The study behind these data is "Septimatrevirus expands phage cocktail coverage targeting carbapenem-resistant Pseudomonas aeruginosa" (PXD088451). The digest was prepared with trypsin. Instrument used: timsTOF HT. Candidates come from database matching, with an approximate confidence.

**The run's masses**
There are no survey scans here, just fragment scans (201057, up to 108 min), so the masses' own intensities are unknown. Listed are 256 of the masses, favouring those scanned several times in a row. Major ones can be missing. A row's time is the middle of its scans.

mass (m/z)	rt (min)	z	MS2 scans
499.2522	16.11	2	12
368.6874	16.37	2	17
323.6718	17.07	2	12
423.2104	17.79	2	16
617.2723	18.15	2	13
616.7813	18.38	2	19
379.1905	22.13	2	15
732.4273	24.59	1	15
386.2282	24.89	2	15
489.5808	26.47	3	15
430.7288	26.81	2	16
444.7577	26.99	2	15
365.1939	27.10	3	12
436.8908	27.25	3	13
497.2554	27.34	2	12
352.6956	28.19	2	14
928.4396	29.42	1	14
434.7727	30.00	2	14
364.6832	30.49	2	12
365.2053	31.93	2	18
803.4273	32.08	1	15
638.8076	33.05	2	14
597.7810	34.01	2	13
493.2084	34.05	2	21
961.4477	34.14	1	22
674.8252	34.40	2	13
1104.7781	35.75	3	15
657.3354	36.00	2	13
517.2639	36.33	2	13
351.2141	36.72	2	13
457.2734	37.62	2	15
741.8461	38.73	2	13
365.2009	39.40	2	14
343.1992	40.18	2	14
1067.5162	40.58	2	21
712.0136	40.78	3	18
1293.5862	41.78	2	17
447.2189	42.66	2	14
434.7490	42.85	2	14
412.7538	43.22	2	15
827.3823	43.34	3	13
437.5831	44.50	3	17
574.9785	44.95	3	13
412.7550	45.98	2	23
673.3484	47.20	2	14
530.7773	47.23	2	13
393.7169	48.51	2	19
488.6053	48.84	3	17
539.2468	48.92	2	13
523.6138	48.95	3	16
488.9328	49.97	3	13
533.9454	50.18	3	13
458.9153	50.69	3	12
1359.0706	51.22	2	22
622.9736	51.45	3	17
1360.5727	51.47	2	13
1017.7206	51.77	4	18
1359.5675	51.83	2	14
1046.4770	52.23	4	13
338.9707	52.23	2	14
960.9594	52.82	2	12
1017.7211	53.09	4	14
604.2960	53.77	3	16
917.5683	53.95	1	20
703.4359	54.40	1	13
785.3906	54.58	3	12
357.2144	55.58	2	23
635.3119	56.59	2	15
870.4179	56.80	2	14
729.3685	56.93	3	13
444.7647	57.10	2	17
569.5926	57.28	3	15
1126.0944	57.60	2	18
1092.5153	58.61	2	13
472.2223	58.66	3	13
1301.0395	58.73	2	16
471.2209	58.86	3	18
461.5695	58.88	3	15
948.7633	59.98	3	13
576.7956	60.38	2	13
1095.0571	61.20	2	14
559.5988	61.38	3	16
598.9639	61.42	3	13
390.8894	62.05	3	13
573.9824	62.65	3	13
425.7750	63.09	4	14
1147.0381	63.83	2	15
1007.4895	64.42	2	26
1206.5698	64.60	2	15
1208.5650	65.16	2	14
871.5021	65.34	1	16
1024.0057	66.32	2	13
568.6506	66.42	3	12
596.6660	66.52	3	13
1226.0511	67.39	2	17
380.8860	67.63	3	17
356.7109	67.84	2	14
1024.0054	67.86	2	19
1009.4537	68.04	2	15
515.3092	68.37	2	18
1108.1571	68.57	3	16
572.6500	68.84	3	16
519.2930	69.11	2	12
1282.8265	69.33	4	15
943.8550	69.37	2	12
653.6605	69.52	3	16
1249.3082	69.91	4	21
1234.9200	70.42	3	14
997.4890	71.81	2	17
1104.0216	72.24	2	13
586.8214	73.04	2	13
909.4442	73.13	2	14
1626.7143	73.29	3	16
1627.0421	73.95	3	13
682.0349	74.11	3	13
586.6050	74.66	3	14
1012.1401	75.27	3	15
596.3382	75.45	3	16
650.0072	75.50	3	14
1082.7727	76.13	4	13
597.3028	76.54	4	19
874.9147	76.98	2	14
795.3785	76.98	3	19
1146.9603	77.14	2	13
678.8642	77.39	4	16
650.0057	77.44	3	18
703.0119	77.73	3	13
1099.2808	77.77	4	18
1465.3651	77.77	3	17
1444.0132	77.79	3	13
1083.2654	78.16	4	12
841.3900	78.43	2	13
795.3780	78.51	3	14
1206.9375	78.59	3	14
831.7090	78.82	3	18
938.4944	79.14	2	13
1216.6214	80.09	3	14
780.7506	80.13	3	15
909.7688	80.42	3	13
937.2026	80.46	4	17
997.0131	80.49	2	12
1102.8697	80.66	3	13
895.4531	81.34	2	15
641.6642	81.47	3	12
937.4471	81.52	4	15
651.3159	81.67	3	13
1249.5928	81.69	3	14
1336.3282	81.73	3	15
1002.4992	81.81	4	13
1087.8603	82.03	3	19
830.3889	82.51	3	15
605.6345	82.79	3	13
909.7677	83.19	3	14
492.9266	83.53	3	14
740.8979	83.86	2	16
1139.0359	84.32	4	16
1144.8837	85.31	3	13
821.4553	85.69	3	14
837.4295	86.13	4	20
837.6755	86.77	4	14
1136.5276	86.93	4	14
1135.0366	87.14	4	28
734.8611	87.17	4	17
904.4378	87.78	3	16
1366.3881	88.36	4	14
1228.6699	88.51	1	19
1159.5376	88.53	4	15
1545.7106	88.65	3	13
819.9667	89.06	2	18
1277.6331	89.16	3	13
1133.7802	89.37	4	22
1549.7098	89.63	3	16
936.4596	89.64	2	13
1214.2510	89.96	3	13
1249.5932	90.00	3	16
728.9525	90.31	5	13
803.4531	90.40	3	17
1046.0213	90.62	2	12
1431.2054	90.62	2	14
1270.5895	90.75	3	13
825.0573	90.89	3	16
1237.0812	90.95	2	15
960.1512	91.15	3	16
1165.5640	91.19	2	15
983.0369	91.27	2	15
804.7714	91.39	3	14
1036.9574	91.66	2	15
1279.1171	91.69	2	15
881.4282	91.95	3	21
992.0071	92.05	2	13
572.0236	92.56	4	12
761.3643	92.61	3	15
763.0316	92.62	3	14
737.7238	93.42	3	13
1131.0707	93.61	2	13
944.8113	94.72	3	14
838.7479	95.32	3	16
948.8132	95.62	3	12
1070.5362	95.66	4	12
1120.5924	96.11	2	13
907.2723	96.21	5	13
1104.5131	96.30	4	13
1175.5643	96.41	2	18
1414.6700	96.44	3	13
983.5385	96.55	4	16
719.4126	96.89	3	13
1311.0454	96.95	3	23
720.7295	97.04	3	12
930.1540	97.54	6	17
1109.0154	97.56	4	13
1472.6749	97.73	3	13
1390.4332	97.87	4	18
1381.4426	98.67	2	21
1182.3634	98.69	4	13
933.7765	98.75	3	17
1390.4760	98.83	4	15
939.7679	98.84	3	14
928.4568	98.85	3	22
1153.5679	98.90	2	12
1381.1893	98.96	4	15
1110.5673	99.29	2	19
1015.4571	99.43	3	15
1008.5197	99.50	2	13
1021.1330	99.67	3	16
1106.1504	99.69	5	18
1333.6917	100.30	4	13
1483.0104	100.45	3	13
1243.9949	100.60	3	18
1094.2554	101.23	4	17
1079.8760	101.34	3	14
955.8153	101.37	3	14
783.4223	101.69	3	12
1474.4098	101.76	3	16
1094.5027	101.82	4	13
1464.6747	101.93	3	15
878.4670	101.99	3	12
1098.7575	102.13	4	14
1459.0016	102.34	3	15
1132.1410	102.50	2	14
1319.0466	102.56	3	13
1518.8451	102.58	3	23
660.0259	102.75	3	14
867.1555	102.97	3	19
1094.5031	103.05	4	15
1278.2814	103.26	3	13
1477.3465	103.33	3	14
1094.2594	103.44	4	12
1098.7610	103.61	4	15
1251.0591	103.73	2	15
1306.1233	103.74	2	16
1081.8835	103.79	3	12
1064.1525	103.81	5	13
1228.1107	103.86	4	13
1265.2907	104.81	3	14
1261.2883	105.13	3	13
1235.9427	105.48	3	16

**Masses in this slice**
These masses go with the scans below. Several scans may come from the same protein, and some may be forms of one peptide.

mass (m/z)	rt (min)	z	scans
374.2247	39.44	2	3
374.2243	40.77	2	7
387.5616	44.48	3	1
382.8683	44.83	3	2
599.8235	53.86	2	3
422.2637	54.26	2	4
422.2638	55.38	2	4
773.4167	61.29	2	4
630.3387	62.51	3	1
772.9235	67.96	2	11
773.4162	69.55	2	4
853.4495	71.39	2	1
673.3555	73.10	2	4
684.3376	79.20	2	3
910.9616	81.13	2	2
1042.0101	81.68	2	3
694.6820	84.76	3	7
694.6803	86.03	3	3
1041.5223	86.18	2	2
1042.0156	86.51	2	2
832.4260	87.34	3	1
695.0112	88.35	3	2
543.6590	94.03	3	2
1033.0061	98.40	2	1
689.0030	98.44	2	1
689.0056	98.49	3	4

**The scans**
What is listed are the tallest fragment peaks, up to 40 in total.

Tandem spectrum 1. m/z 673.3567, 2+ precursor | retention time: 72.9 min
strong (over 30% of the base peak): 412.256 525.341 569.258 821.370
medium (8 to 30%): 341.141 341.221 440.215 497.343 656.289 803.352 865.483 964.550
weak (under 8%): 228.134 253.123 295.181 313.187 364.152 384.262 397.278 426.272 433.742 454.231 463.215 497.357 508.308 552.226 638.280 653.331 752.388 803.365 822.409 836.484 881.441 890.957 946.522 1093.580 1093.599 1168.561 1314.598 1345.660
Assignments: y2 +SF at 253.123, y7 at 821.370, b3 +IVQ at 341.221, b4 +A at 412.256, b5 +I at 525.341, b8 +PNE at 865.483, b9 +V at 964.550, y3-H2O at 364.152, y4-H2O at 463.215, y7-H2O at 803.352, b5-NH3 at 508.308, a4 at 384.262, a5 at 497.343, internal-VQ at 228.134, internal-QAI at 313.187, internal-PNEV at 440.215, internal-IPNE at 454.231, internal-PNEVE at 569.258, internal-PNEVES at 656.289
What it could be:
1) IVQAIPNEVESF [confident, 99%]

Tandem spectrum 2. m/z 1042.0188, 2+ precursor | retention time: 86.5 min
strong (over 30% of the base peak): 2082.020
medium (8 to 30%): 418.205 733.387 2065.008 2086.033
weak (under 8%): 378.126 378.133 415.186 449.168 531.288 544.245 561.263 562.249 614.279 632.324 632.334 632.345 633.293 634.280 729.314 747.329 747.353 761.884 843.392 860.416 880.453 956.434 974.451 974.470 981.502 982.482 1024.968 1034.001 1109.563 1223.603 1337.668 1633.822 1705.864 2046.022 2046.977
Assignments: y3 +ENR at 418.205, y4 +L at 531.288, y5 +T at 632.334, y6 +T at 733.387, y7 +F at 880.453, y8 +T at 981.502, y9 +Q at 1109.563, y10 +N at 1223.603, y15 at 1705.864, b3 +FN(deam)D at 378.126, b4 +A at 449.168, b5 +L at 562.249, b6 +A at 633.293, b7 +N at 747.329, b8 +L at 860.416, b9 +N at 974.451, b5-H2O at 544.245, b7-H2O at 729.314, b8-NH3 at 843.392, b9-H2O at 956.434, internal-N(deam)DAL at 415.186
What it could be:
1) FN(deam)DALANLNQTFTTLENR [probable, 95%]

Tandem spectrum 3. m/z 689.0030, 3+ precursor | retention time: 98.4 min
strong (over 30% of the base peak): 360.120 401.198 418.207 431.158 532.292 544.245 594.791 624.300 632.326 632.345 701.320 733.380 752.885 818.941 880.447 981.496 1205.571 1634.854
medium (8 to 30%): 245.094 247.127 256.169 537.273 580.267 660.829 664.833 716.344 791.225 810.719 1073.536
Relative to scan 2, the neutral mass is about 18.04 Da lighter. The peaks in common include that scan's y3, y5, y6, y7 and y8.
Assignments: y3 +ENR at 418.207, y5 +TL at 632.345, y6 +T at 733.380, y7 +F at 880.447, y8 +T at 981.496, y14 at 1634.854, b2 +FN(-nh3) at 245.094, b3 +D at 360.120, b4 +A at 431.158, b5 +L at 544.245, y6-NH3 at 716.344, y10-H2O at 1205.571, y13-NH3++ at 752.885
What it could be:
1) FN(-nh3)DALANLNQTFTTLENR [likely, 70%]

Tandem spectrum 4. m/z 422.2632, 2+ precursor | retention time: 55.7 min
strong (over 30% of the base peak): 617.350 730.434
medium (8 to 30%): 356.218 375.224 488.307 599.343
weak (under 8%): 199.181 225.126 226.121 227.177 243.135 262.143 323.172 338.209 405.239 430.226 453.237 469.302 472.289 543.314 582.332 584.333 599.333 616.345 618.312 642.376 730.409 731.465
Assignments: y3 +IDK at 375.224, y4 +I at 488.307, y5 +E at 617.350, y6 +I at 730.434, b2 +LI at 227.177, b3 +E at 356.218, b4 +I at 469.302, y5-H2O at 599.343, b3-H2O at 338.209, a2 at 199.181, internal-IE at 243.135
What it could be:
1) LIEIIDK [confident, 98%]

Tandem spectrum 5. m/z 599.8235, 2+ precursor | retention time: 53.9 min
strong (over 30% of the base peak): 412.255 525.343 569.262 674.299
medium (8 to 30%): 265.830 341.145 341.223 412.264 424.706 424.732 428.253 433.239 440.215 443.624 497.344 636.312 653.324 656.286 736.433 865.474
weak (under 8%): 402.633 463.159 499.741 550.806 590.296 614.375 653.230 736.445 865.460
Relative to scan 1, the neutral mass is about 147.07 Da lighter. Shared peaks include that scan's b3, b4, b5 and b8. Shifted by that mass: scan 1's y7 to 674.299 (y6 here).
Assignments: y6 at 674.299, b3 +IVQ at 341.223, b4 +A at 412.255, b5 +I at 525.343, b7 +PN at 736.433, b8 +E at 865.474, y6-H2O at 656.286, a5 at 497.344, internal-PNE at 341.145, internal-PNEV at 440.215
What it could be:
1) IVQAIPNEVES [confident, 99%]

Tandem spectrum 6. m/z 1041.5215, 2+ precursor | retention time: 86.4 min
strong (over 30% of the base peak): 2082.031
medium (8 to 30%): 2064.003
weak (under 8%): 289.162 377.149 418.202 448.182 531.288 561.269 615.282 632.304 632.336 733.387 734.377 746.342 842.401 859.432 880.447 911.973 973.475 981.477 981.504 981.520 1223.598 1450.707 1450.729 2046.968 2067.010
Compared with scan 2, the neutral mass is about 0.99 Da lighter. Shared peaks include that scan's y3, y4, y5, y6, y7, y8 and y10. Shifted by that mass: scan 2's b4 to 448.182, b6 to 632.304, b7 to 746.342, b8 to 859.432, b9 to 973.475.
Assignments: y2 +NR at 289.162, y3 +E at 418.202, y4 +L at 531.288, y5 +T at 632.336, y6 +T at 733.387, y7 +F at 880.447, y8 +T at 981.504, y10 +NQ at 1223.598, y12 +NL at 1450.729, b3 +FND at 377.149, b4 +A at 448.182, b5 +L at 561.269, b6 +A at 632.304, b7 +N at 746.342, b8 +L at 859.432, b9 +N at 973.475, b13 at 1450.707, b6-NH3 at 615.282, b8-NH3 at 842.401, precursor at 2082.031
What it could be:
1) FNDALANLNQTFTTLENR [confident, 99%]

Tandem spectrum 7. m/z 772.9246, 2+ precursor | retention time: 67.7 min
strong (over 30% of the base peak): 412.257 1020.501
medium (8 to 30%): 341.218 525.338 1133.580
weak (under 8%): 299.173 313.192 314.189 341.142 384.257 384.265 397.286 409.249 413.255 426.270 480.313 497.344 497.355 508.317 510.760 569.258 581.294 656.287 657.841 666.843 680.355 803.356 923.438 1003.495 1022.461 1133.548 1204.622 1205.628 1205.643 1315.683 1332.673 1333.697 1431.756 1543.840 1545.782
Against scan 1, the neutral mass is about 199.14 Da heavier. The peaks in common include that scan's b3, b4 and b5. Moved by the same mass: that scan's y7 to 1020.501 (y9 here).
Assignments: y5 at 581.294, y6 +V at 680.355, y8 +NE at 923.438, y9 +P at 1020.501, y9++ at 510.760, y10 +I at 1133.580, y11 +A at 1204.622, y12 +Q at 1332.673, y12++ at 666.843, y13 +V at 1431.756, b3 +IVQ at 341.218, b4 +A at 412.257, b5 +I at 525.338, y12-H2O++ at 657.841, b5-NH3 at 508.317, a4 at 384.257, a5 at 497.344, internal-VQA at 299.173, internal-PNEVE at 569.258, internal-PNEVES at 656.287, y11 M+1 at 1205.628
What it could be:
1) IVQAIPNEVESFAK [confident, 99%]

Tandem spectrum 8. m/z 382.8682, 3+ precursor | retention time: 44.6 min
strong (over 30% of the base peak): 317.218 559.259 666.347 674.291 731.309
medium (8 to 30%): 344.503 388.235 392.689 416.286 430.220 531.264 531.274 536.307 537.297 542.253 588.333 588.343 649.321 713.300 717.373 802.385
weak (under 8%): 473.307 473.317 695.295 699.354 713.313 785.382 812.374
Assignments: y3 +LGK at 317.218, y4 +V at 416.286, y5 +G at 473.307, y6 +D at 588.333, y7 +E at 717.373, b3 +SRW at 430.220, b4 +E at 559.259, b5 +D at 674.291, b6 +G at 731.309, b6-H2O at 713.300, b7-H2O at 812.374, a4 at 531.264
What it could be:
1) SRWEDGVLGK [confident, 99%]

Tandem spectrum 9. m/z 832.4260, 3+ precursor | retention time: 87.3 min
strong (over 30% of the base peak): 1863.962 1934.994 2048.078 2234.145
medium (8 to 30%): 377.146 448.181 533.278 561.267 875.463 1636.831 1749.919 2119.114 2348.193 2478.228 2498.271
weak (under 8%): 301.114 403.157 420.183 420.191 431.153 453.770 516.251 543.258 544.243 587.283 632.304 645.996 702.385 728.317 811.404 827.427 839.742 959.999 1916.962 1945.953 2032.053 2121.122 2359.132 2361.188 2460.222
Compared with scan 6, the neutral mass is about 413.23 Da heavier. The peaks in common include scan 6's b3, b4, b5 and b6. Shifted by that mass: that scan's y2 to 702.385 (y6 here), y10 to 1636.831 (y14 here), y12 to 1863.962 (y16 here).
Assignments: y6 at 702.385, y14 at 1636.831, y15 +L at 1749.919, y15++ at 875.463, y16 +N at 1863.962, y17 +A at 1934.994, y18 +L at 2048.078, y19 +A at 2119.114, y20 +D at 2234.145, y21 +N at 2348.193, b3 +FND at 377.146, b4 +A at 448.181, b5 +L at 561.267, b6 +A at 632.304, b4-NH3 at 431.153, b5-H2O at 543.258, b5-NH3 at 544.243, a4 at 420.191, internal-NDA at 301.114
What it could be:
1) FNDALANLNQTFTTLENRVGEK [probable, 90%]

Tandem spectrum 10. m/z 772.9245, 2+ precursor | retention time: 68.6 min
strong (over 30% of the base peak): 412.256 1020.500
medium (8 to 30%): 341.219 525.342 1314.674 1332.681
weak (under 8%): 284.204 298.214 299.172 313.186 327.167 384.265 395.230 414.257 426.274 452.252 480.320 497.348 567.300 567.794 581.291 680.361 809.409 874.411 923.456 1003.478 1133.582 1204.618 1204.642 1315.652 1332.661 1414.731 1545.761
The same precursor as scan 7. Shared peaks include that scan's b5, y5, y6, y8, y9, y10, y11 and y12.
Assignments: y4 at 452.252, y5 +E at 581.291, y6 +V at 680.361, y7 +E at 809.409, y8 +N at 923.456, y9 +P at 1020.500, y10 +I at 1133.582, y10++ at 567.300, y11 +A at 1204.618, y12 +Q at 1332.681, b3 +IVQ at 341.219, b4 +A at 412.256, b5 +I at 525.342, y9-NH3 at 1003.478, y12-H2O at 1314.674, y12-NH3 at 1315.652, y13-NH3 at 1414.731, b4-NH3 at 395.230, a5 at 497.348, internal-VQA at 299.172, internal-QAI at 313.186
What it could be:
1) IVQAIPNEVESFAK [confident, 99%]

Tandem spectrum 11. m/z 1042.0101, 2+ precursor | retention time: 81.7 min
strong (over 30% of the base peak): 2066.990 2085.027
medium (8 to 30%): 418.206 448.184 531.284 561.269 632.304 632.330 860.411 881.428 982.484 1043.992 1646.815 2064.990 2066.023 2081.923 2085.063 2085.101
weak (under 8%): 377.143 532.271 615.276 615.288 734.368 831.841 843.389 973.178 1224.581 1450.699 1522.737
Compared with scan 6, the neutral mass is about 0.98 Da heavier. Recurring here: that scan's b3, b4, b5, b6 and b13. Moved by the same mass: scan 6's y4 to 532.271, y6 to 734.368, y7 to 881.428, y8 to 982.484, y10 to 1224.581.
Assignments: y4 at 532.271, y6 +TT at 734.368, y7 +F at 881.428, y8 +T at 982.484, y10 +NQ at 1224.581, y13 +ANL at 1522.737, b3 +FND at 377.143, b4 +A at 448.184, b5 +L at 561.269, b6 +A at 632.304, b13 at 1450.699, b6-NH3 at 615.276, b15-H2O at 1646.815
What it could be:
1) FNDALANLNQTFTTLEN(deam)R [likely, 70%]

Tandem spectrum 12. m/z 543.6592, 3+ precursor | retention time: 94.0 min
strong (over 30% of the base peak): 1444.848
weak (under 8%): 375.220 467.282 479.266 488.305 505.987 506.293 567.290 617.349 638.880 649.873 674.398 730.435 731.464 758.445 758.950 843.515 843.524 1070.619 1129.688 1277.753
Compared with scan 4, this peptide measures about 785.44 Da heavier. The peaks in common include that scan's y3, y4, y5 and y6.
Assignments: y3 +IDK at 375.220, y4 +I at 488.305, y5 +E at 617.349, y6 +I at 730.435, y7 +L at 843.515, y9 +TK(cam) at 1129.688, y10++ +F at 638.880, y11++ +A at 674.398, y12 +P at 1444.848, y13++ +A at 758.445, y13++ M+1 at 758.950
What it could be:
1) LAPAFTK(cam)LIEIIDK [likely, 75%]

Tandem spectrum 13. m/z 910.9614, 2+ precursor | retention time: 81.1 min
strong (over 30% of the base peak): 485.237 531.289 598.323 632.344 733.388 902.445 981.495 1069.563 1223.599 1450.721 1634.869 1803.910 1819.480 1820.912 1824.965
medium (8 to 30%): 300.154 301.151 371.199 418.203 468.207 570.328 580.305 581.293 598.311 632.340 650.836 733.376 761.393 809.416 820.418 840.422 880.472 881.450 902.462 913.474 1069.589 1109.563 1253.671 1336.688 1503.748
Against scan 6, this peptide measures about 261.12 Da lighter. Recurring here: that scan's y3, y4, y5, y6, y8, y10 and y12. Shifted by that mass: that scan's b5 to 300.154 (b3 here), b8 to 598.323 (b6 here).
Assignments: y3 +ENR at 418.203, y4 +L at 531.289, y5 +T at 632.340, y6 +T at 733.388, y8 +TF at 981.495, y9 +Q at 1109.563, y10 +N at 1223.599, y11 +L at 1336.688, y12 +N at 1450.721, y13++ +A at 761.393, y14 +L at 1634.869, b3 +DAL at 300.154, b4 +A at 371.199, b5 +N at 485.237, b6 +L at 598.323, b8 +NQ at 840.422, y13-H2O at 1503.748, y14-NH3++ at 809.416, b5-NH3 at 468.207, b6-H2O at 580.305, b6-NH3 at 581.293, a6 at 570.328, precursor-NH3++ at 902.445, precursor at 1820.912
What it could be:
1) DALANLNQTFTTLENR [confident, 99%]

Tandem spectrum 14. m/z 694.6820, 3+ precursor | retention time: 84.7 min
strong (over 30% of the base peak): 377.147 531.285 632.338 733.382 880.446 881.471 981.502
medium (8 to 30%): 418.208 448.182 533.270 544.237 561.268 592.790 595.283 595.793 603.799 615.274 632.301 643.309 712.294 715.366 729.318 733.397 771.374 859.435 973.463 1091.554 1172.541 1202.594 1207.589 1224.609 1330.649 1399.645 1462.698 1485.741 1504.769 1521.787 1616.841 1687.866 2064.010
The same neutral mass as scan 6, in a different charge state, but 2 min earlier. The peaks in common include scan 6's b8, b9, y3, y4, y5, y6, y7 and y8.
Assignments: y3 +ENR at 418.208, y4 +L at 531.285, y5 +T at 632.338, y6 +T at 733.382, y7 +F at 880.446, y8 +T at 981.502, y13 at 1521.787, b3 +FND at 377.147, b4 +A at 448.182, b5 +L at 561.268, b6 +A at 632.301, b8 +NL at 859.435, b9 +N at 973.463, b11 +QT at 1202.594, y6-H2O at 715.366, y9-H2O at 1091.554, y10-NH3++ at 603.799, y14-H2O at 1616.841, y15-H2O at 1687.866, b5-NH3 at 544.237, b6-NH3 at 615.274, b7-NH3 at 729.318, a5 at 533.270
What it could be:
1) FNDALANLNQTFTTLENR [confident, 99%]

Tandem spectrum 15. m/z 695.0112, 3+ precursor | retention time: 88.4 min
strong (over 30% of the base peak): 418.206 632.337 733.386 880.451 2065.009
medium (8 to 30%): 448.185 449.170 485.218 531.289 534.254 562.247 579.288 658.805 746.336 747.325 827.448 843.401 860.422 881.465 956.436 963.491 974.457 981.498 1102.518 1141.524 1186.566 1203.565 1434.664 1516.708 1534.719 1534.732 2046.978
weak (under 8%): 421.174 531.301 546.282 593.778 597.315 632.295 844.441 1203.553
Same neutral mass as scan 2, at another charge, but 2 min later. Shared peaks include scan 2's b8, b9, y3, y4, y5, y6, y7 and y8.
Assignments: y3 +ENR at 418.206, y4 +L at 531.289, y5 +T at 632.337, y6 +T at 733.386, y7 +F at 880.451, y8 +T at 981.498, b4 at 449.170, b5 +L at 562.247, b7 +AN at 747.325, b8 +L at 860.422, b9 +N at 974.457, b10 +Q at 1102.518, b11 +T at 1203.565, y8-H2O at 963.491, y9-H2O++ at 546.282, y15-H2O++ at 844.441, b8-NH3 at 843.401, b9-H2O at 956.436, b13-NH3 at 1434.664, b14-H2O at 1534.719, a4 at 421.174, a5 at 534.254
What it could be:
1) FN(deam)DALANLNQTFTTLENR [likely, 80%]
2) FNDALAN(deam)LNQTFTTLENR [unlikely, 15%]
Localization is not certain.

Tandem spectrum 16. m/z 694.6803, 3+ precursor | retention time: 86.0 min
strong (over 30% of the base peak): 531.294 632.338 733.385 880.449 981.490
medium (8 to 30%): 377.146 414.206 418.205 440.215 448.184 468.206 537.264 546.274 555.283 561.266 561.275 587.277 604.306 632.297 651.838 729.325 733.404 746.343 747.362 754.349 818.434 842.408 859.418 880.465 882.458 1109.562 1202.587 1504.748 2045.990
Same precursor as scan 14. Recurring here: that scan's b8, b11, y3, y4, y5, y6, y7 and y8.
Assignments: y3 +ENR at 418.205, y4 +L at 531.294, y5 +T at 632.338, y6 +T at 733.385, y7 +F at 880.449, y8 +T at 981.490, y9 +Q at 1109.562, y9++ at 555.283, b3 +FND at 377.146, b4 +A at 448.184, b5 +L at 561.266, b6 +A at 632.297, b7 +N at 746.343, b8 +L at 859.418, b11 +NQT at 1202.587, y9-H2O++ at 546.274, y13-NH3 at 1504.748, b7-NH3 at 729.325, b8-NH3 at 842.408, a6 at 604.306
What it could be:
1) FNDALANLNQTFTTLENR [confident, 99%]

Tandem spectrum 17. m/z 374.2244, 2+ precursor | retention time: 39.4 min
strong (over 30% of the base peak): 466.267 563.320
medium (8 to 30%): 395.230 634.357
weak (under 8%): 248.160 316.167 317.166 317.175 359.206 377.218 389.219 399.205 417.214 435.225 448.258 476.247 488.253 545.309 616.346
Assignments: y2 +TK at 248.160, y3 +F at 395.230, y4 +A at 466.267, y5 +P at 563.320, y6 +A at 634.357, y3-H2O at 377.218, y4-H2O at 448.258, y5-H2O at 545.309, y6-H2O at 616.346, internal-PAF at 316.167, internal-PAFT at 417.214
What it could be:
1) LAPAFTK [probable, 95%]

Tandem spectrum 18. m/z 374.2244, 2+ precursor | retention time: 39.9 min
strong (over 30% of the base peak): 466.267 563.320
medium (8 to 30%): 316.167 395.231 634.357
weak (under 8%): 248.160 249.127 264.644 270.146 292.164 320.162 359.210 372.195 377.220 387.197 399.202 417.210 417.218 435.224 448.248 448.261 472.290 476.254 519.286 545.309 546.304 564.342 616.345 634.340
The same precursor as scan 17 and at about the same time. The peaks in common include scan 17's y2, y3, y4, y5 and y6.
Assignments: y2 +TK at 248.160, y3 +F at 395.231, y4 +A at 466.267, y5 +P at 563.320, y6 +A at 634.357, y3-H2O at 377.220, y4-H2O at 448.261, y5-H2O at 545.309, y6-H2O at 616.345, internal-PAF at 316.167, internal-AFT at 320.162
What it could be:
1) LAPAFTK [probable, 95%]

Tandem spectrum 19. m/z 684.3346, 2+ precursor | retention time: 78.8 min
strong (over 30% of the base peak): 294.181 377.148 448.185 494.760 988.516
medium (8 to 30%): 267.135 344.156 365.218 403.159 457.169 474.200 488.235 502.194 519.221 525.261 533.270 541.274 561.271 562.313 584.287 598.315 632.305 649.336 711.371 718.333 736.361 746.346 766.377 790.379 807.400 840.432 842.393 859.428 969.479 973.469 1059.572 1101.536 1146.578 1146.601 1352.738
Relative to scan 16, this peptide measures about 714.36 Da lighter. Recurring here: scan 16's b3, b4, b5, b6, b7 and b8.
Assignments: y2 +TF at 267.135, y6 at 736.361, y7 +A at 807.400, b3 +FND at 377.148, b4 +A at 448.185, b5 +L at 561.271, b6 +A at 632.305, b7 +N at 746.346, b8 +L at 859.428, b9 +N at 973.469, b10 +Q at 1101.536, y7-NH3 at 790.379, b8-NH3 at 842.393, a5 at 533.270, internal-NQT at 344.156
What it could be:
1) FNDALANLNQTF [confident, 99%]

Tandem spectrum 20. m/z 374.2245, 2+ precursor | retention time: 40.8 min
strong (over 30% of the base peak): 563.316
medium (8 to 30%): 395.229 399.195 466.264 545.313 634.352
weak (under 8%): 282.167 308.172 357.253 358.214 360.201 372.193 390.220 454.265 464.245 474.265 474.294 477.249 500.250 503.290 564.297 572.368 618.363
The same precursor as scan 17. The peaks in common include that scan's y3, y4, y5 and y6.
Assignments: y3 +FTK at 395.229, y4 +A at 466.264, y5 +P at 563.316, y5++ at 282.167, y6 +A at 634.352, y5-H2O at 545.313
What it could be:
1) LAPAFTK [probable, 85%]

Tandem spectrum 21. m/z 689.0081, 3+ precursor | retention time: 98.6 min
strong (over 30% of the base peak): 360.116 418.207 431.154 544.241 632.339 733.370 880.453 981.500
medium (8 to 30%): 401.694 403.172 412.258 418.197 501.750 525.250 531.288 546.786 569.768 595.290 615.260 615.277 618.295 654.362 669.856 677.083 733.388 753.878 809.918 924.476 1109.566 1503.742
Compared with scan 16, this peptide measures about 17.02 Da lighter. Shared peaks include scan 16's y3, y4, y5, y6, y7, y8 and y9. Moved by the same mass: scan 16's b5 to 544.241, b6 to 615.277.
Assignments: y3 +ENR at 418.207, y4 +L at 531.288, y5 +T at 632.339, y6 +T at 733.388, y7 +F at 880.453, y8 +T at 981.500, y9 +Q at 1109.566, b3 +FN(-nh3)D at 360.116, b4 +A at 431.154, b5 +L at 544.241, b6 +A at 615.277, y13-H2O at 1503.742, internal-LANL at 412.258
What it could be:
1) FN(-nh3)DALANLNQTFTTLENR [likely, 70%]

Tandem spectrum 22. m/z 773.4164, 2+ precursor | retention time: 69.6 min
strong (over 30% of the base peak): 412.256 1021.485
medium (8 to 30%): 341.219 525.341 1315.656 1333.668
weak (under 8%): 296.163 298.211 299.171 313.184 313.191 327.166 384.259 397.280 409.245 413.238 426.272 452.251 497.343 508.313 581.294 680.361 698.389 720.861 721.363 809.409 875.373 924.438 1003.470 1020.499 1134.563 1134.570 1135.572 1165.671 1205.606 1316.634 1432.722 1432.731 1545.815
Compared with scan 7, the neutral mass is about 0.98 Da heavier. The peaks in common include scan 7's b3, b4, b5, y5 and y6. Moved by the same mass: scan 7's y8 to 924.438, y9 to 1021.485, y10 to 1134.570, y11 to 1205.606, y12 to 1333.668.
Assignments: y4 at 452.251, y5 +E at 581.294, y6 +V at 680.361, y7 +E at 809.409, y8 +N(deam) at 924.438, y9 +P at 1021.485, y10 +I at 1134.570, y11 +A at 1205.606, y12 +Q at 1333.668, y13 +V at 1432.731, b3 +IVQ at 341.219, b4 +A at 412.256, b5 +I at 525.341, y9-H2O at 1003.470, y12-H2O at 1315.656, y12-NH3 at 1316.634, b5-NH3 at 508.313, a4 at 384.259, a5 at 497.343, precursor at 1545.815, internal-VQA at 299.171
What it could be:
1) IVQAIPN(deam)EVESFAK [confident, 99%]

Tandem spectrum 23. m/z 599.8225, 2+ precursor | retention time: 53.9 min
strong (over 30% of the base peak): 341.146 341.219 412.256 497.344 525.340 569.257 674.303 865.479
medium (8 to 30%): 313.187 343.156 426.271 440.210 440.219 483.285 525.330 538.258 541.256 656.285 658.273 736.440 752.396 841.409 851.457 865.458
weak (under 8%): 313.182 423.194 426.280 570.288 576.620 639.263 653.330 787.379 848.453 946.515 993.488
Same precursor as scan 5 and at about the same time. The peaks in common include scan 5's b3, b4, b5, b7, b8 and y6.
Assignments: y6 at 674.303, y7 +I at 787.379, b3 +IVQ at 341.219, b4 +A at 412.256, b5 +I at 525.340, b7 +PN at 736.440, b8 +E at 865.479, y6-H2O at 656.285, b8-NH3 at 848.453, a5 at 497.344, internal-QAI at 313.187, internal-PNE at 341.146, internal-PNEVE at 569.257
What it could be:
1) IVQAIPNEVES [confident, 99%]

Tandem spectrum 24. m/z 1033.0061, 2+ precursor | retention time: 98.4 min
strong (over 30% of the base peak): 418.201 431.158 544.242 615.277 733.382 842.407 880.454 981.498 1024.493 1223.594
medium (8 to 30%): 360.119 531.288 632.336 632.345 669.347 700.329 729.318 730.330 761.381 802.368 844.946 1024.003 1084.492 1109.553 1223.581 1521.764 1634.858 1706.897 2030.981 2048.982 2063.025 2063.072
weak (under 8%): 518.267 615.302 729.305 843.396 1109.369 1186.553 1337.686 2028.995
Against scan 16, the neutral mass is about 17.02 Da lighter. Recurring here: scan 16's y3, y4, y5, y6, y7, y8 and y9. Shifted by that mass: that scan's b3 to 360.119, b4 to 431.158, b5 to 544.242, b6 to 615.277, b7 to 729.318.
Assignments: y3 +ENR at 418.201, y4 +L at 531.288, y5 +T at 632.336, y6 +T at 733.382, y7 +F at 880.454, y8 +T at 981.498, y9 +Q at 1109.553, y10 +N at 1223.594, y13 +ANL at 1521.764, y13++ at 761.381, y14 +L at 1634.858, b3 +FN(-nh3)D at 360.119, b4 +A at 431.158, b5 +L at 544.242, b6 +A at 615.277, b7 +N at 729.318, b8 +L at 842.407, b10 +NQ at 1084.492, y5-NH3 at 615.302, y15-NH3++ at 844.946, precursor-H2O++ at 1024.003, precursor-NH3++ at 1024.493
What it could be:
1) FN(-nh3)DALANLNQTFTTLENR [likely, 70%]

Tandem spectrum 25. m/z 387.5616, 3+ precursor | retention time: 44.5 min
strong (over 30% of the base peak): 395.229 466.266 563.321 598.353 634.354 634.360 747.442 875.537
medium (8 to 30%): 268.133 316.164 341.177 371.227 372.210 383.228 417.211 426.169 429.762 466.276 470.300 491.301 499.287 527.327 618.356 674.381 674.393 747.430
Relative to scan 20, this peptide measures about 413.23 Da heavier. The peaks in common include that scan's y3, y4, y5 and y6.
Assignments: y3 +FTK at 395.229, y4 +A at 466.266, y5 +P at 563.321, y6 +A at 634.354, y7 +L at 747.442, y8 +K at 875.537, b5 at 527.327, b6 +A at 598.353, y8-NH3++ at 429.762, b3-H2O at 268.133, internal-PAF at 316.164, internal-EKL at 371.227, internal-PAFT at 417.211
What it could be:
1) VGEKLAPAFTK [confident, 99%]

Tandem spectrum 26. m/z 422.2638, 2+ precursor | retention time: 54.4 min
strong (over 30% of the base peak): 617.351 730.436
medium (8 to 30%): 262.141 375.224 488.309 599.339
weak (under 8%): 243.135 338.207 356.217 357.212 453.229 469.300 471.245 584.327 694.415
The same precursor as scan 4. Shared peaks include that scan's b3, b4, y3, y4, y5 and y6.
Assignments: y2 +DK at 262.141, y3 +I at 375.224, y4 +I at 488.309, y5 +E at 617.351, y6 +I at 730.436, b3 +LIE at 356.217, b4 +I at 469.300, y3-H2O at 357.212, y5-H2O at 599.339, b3-H2O at 338.207, internal-IE at 243.135, internal-EIID at 471.245
What it could be:
1) LIEIIDK [confident, 98%]

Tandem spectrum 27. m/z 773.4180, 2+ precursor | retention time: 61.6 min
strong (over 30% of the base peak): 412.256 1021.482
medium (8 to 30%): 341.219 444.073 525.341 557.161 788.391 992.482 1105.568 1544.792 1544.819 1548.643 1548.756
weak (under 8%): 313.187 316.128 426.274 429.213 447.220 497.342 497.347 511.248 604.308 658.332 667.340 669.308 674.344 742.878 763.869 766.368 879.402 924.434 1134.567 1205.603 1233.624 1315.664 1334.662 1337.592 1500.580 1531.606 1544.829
The same precursor as scan 22, but 8 min earlier. Recurring here: scan 22's b3, b4, b5, y8, y9, y10 and y11.
Assignments: y8 at 924.434, y9 +P at 1021.482, y9++ at 511.248, y10 +I at 1134.567, y11 +A at 1205.603, y12++ +Q at 667.340, b3 +IVQ at 341.219, b4 +A at 412.256, b5 +I at 525.341, y12-H2O at 1315.664, y12-H2O++ at 658.332, a5 at 497.347, internal-QAI at 313.187
What it could be:
1) IVQAIPN(deam)EVESFAK [likely, 80%]

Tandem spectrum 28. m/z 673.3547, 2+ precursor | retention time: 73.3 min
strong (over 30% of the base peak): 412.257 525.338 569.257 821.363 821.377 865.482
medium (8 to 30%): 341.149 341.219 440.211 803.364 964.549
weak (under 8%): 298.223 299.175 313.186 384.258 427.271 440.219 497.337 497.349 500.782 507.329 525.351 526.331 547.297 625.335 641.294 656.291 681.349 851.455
Same precursor as scan 1 and at about the same time. Recurring here: scan 1's b3, b4, b5, b8, b9 and y7.
Assignments: y7 at 821.363, b3 +IVQ at 341.219, b4 +A at 412.257, b5 +I at 525.338, b8 +PNE at 865.482, b9 +V at 964.549, y7-H2O at 803.364, b5-H2O at 507.329, a4 at 384.258, a5 at 497.349, internal-QAI at 313.186, internal-PNE at 341.149, internal-PNEVE at 569.257, internal-PNEVES at 656.291
What it could be:
1) IVQAIPNEVESF [probable, 90%]

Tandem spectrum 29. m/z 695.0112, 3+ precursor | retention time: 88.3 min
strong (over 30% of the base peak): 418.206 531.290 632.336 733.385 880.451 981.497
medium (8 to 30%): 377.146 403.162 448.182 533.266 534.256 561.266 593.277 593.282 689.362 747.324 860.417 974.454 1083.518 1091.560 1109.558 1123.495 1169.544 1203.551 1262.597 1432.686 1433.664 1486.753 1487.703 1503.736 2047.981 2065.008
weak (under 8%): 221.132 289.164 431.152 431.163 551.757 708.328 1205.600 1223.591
Same neutral mass as scan 2, in a different charge state, but 2 min later. A modification may sit on another residue here, which would move the fragments between the two sites. The peaks in common include scan 2's y3, y4, y5, y6, y7, y8, y9 and y10.
Assignments: y2 +NR at 289.164, y3 +E at 418.206, y4 +L at 531.290, y5 +T at 632.336, y6 +T at 733.385, y7 +F at 880.451, y8 +T at 981.497, y9 +Q at 1109.558, y10 +N at 1223.591, b3 +FND at 377.146, b4 +A at 448.182, b5 +L at 561.266, b7 +AN(deam) at 747.324, b8 +L at 860.417, b9 +N at 974.454, b11 +QT at 1203.551, y9-H2O at 1091.560, y10-H2O at 1205.600, b4-NH3 at 431.152, b13-H2O at 1433.664
What it could be:
1) FNDALAN(deam)LNQTFTTLENR [probable, 95%]

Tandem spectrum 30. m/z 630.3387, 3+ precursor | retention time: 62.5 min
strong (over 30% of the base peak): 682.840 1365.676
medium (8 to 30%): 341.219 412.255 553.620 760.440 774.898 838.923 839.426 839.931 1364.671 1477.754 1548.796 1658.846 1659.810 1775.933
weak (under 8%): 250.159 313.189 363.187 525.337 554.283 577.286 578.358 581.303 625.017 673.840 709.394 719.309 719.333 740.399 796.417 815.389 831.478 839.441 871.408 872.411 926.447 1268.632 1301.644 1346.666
Relative to scan 7, the neutral mass is about 344.16 Da heavier. Recurring here: that scan's b3, b4 and b5. Shifted by that mass, divided by the ion's charge: that scan's y9 to 1364.671 (y12 here), y9++ to 682.840 (y12++ here), y10 to 1477.754 (y13 here), y11 to 1548.796 (y14 here), y12++ to 838.923 (y15++ here).
Assignments: y3 +DTK at 363.187, y6 +FAK at 709.394, y7 +S at 796.417, y10++ +EVE at 577.286, y12 +PN at 1364.671, y12++ at 682.840, y13 +I at 1477.754, y14 +A at 1548.796, y14++ at 774.898, y15++ +Q at 838.923, y16 +V at 1775.933, b3 +IVQ at 341.219, b4 +A at 412.255, b5 +I at 525.337, y12-H2O at 1346.666, y12-H2O++ at 673.840, y15-H2O at 1658.846, y15-NH3 at 1659.810, internal-QAI at 313.189, y15++ M+1 at 839.426, y15++ M+2 at 839.931
What it could be:
1) IVQAIPNEVESFAKDTK [confident, 99%]

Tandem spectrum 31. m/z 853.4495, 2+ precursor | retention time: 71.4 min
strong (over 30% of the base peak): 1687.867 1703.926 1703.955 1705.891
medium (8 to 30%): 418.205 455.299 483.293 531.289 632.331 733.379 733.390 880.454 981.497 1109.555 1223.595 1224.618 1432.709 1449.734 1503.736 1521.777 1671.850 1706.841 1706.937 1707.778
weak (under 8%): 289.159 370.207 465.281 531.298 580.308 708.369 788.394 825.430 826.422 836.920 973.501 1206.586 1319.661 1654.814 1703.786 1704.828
Compared with scan 13, this peptide measures about 115.02 Da lighter. Shared peaks include scan 13's y3, y4, y5, y6, y8, y9 and y10. Shifted by that mass: scan 13's b5 to 370.207 (b4 here), b6 to 483.293 (b5 here).
Assignments: y2 +NR at 289.159, y3 +E at 418.205, y4 +L at 531.289, y5 +T at 632.331, y6 +T at 733.379, y7 +F at 880.454, y8 +T at 981.497, y9 +Q at 1109.555, y10 +N at 1223.595, y13 +ANL at 1521.777, b4 at 370.207, b5 +L at 483.293, b9 at 973.501, y10-NH3 at 1206.586, y11-NH3 at 1319.661, y12-H2O at 1432.709, y13-H2O at 1503.736, b5-H2O at 465.281, b6-NH3 at 580.308, b7-NH3 at 708.369, a5 at 455.299, precursor at 1705.891
What it could be:
1) ALANLNQTFTTLENR [confident, 99%]

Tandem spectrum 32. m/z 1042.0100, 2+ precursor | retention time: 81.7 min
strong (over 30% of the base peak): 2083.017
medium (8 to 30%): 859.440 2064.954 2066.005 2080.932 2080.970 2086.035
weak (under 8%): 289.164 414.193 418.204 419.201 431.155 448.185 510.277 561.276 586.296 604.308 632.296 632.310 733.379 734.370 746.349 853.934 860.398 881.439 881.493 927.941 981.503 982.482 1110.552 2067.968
Assignments: y6 at 734.370, y7 +F at 881.439, y8 +T at 982.482, y9 +Q at 1110.552, y15++ at 853.934, b4 at 448.185, b5 +L at 561.276, b6 +A at 632.310, b7 +N at 746.349, b8 +L at 859.440, b4-NH3 at 431.155, a6 at 604.308, precursor at 2083.017
What it could be:
1) FNDALANLNQTFTTLEN(deam)R [possible, 45%]
2) FNDALANLNQ(deam)TFTTLENR [unlikely, 35%]
3) FNDALANLN(deam)QTFTTLENR [unlikely, 5%]
Localization is not certain.

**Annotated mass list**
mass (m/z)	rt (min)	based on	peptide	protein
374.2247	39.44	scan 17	LAPAFTK	Internal (Core) protein (A0A6M4B765)
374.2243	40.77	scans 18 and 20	LAPAFTK	Internal (Core) protein (A0A6M4B765)
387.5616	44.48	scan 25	VGEKLAPAFTK	Internal (Core) protein (A0A6M4B765)
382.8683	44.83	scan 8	SRWEDGVLGK	Internal (Core) protein (A0A6M4B765)
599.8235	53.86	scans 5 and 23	IVQAIPNEVES	Internal (Core) protein (A0A6M4B765)
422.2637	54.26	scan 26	LIEIIDK	Internal (Core) protein (A0A6M4B765)
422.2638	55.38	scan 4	LIEIIDK	Internal (Core) protein (A0A6M4B765)
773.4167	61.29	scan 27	IVQAIPN(deam)EVESFAK (uncertain)	Internal (Core) protein (A0A6M4B765), if the peptide is right
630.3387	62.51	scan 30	IVQAIPNEVESFAKDTK	Internal (Core) protein (A0A6M4B765)
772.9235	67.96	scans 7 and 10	IVQAIPNEVESFAK	Internal (Core) protein (A0A6M4B765)
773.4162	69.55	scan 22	IVQAIPN(deam)EVESFAK	Internal (Core) protein (A0A6M4B765)
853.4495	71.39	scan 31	ALANLNQTFTTLENR	Internal (Core) protein (A0A6M4B765)
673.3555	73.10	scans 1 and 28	IVQAIPNEVESF	Internal (Core) protein (A0A6M4B765)
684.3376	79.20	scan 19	FNDALANLNQTF	Internal (Core) protein (A0A6M4B765)
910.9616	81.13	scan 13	DALANLNQTFTTLENR	Internal (Core) protein (A0A6M4B765)
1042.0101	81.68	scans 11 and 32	FNDALANLNQTFTTLEN(deam)R (uncertain)	Internal (Core) protein (A0A6M4B765), if the peptide is right
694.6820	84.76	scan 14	FNDALANLNQTFTTLENR	Internal (Core) protein (A0A6M4B765)
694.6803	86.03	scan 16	FNDALANLNQTFTTLENR	Internal (Core) protein (A0A6M4B765)
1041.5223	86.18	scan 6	FNDALANLNQTFTTLENR	Internal (Core) protein (A0A6M4B765)
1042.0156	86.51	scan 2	FN(deam)DALANLNQTFTTLENR	Internal (Core) protein (A0A6M4B765)
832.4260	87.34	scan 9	FNDALANLNQTFTTLENRVGEK	Internal (Core) protein (A0A6M4B765)
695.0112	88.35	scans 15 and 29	FNDALAN(deam)LNQTFTTLENR	Internal (Core) protein (A0A6M4B765)
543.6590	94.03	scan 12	LAPAFTK(cam)LIEIIDK (uncertain)	Internal (Core) protein (A0A6M4B765), if the peptide is right
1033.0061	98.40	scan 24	FN(-nh3)DALANLNQTFTTLENR (uncertain)	Internal (Core) protein (A0A6M4B765), if the peptide is right
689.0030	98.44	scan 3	FN(-nh3)DALANLNQTFTTLENR (uncertain)	Internal (Core) protein (A0A6M4B765), if the peptide is right
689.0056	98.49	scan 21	FN(-nh3)DALANLNQTFTTLENR (uncertain)	Internal (Core) protein (A0A6M4B765), if the peptide is right

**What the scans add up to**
- Scans 1, 2, 4, 5, 6, 7, 8, 9, 10, 13, 14, 15, 16, 17, 18, 19, 20, 22, 23, 25, 26, 28, 29, 30, 31 and 32: 13 peptides of Internal (Core) protein (A0A6M4B765, Pseudomonas phage Epa15). These scans cover residues 249-311 of its 858 residues. Scans 3, 11, 12, 21, 24 and 27 may belong here too.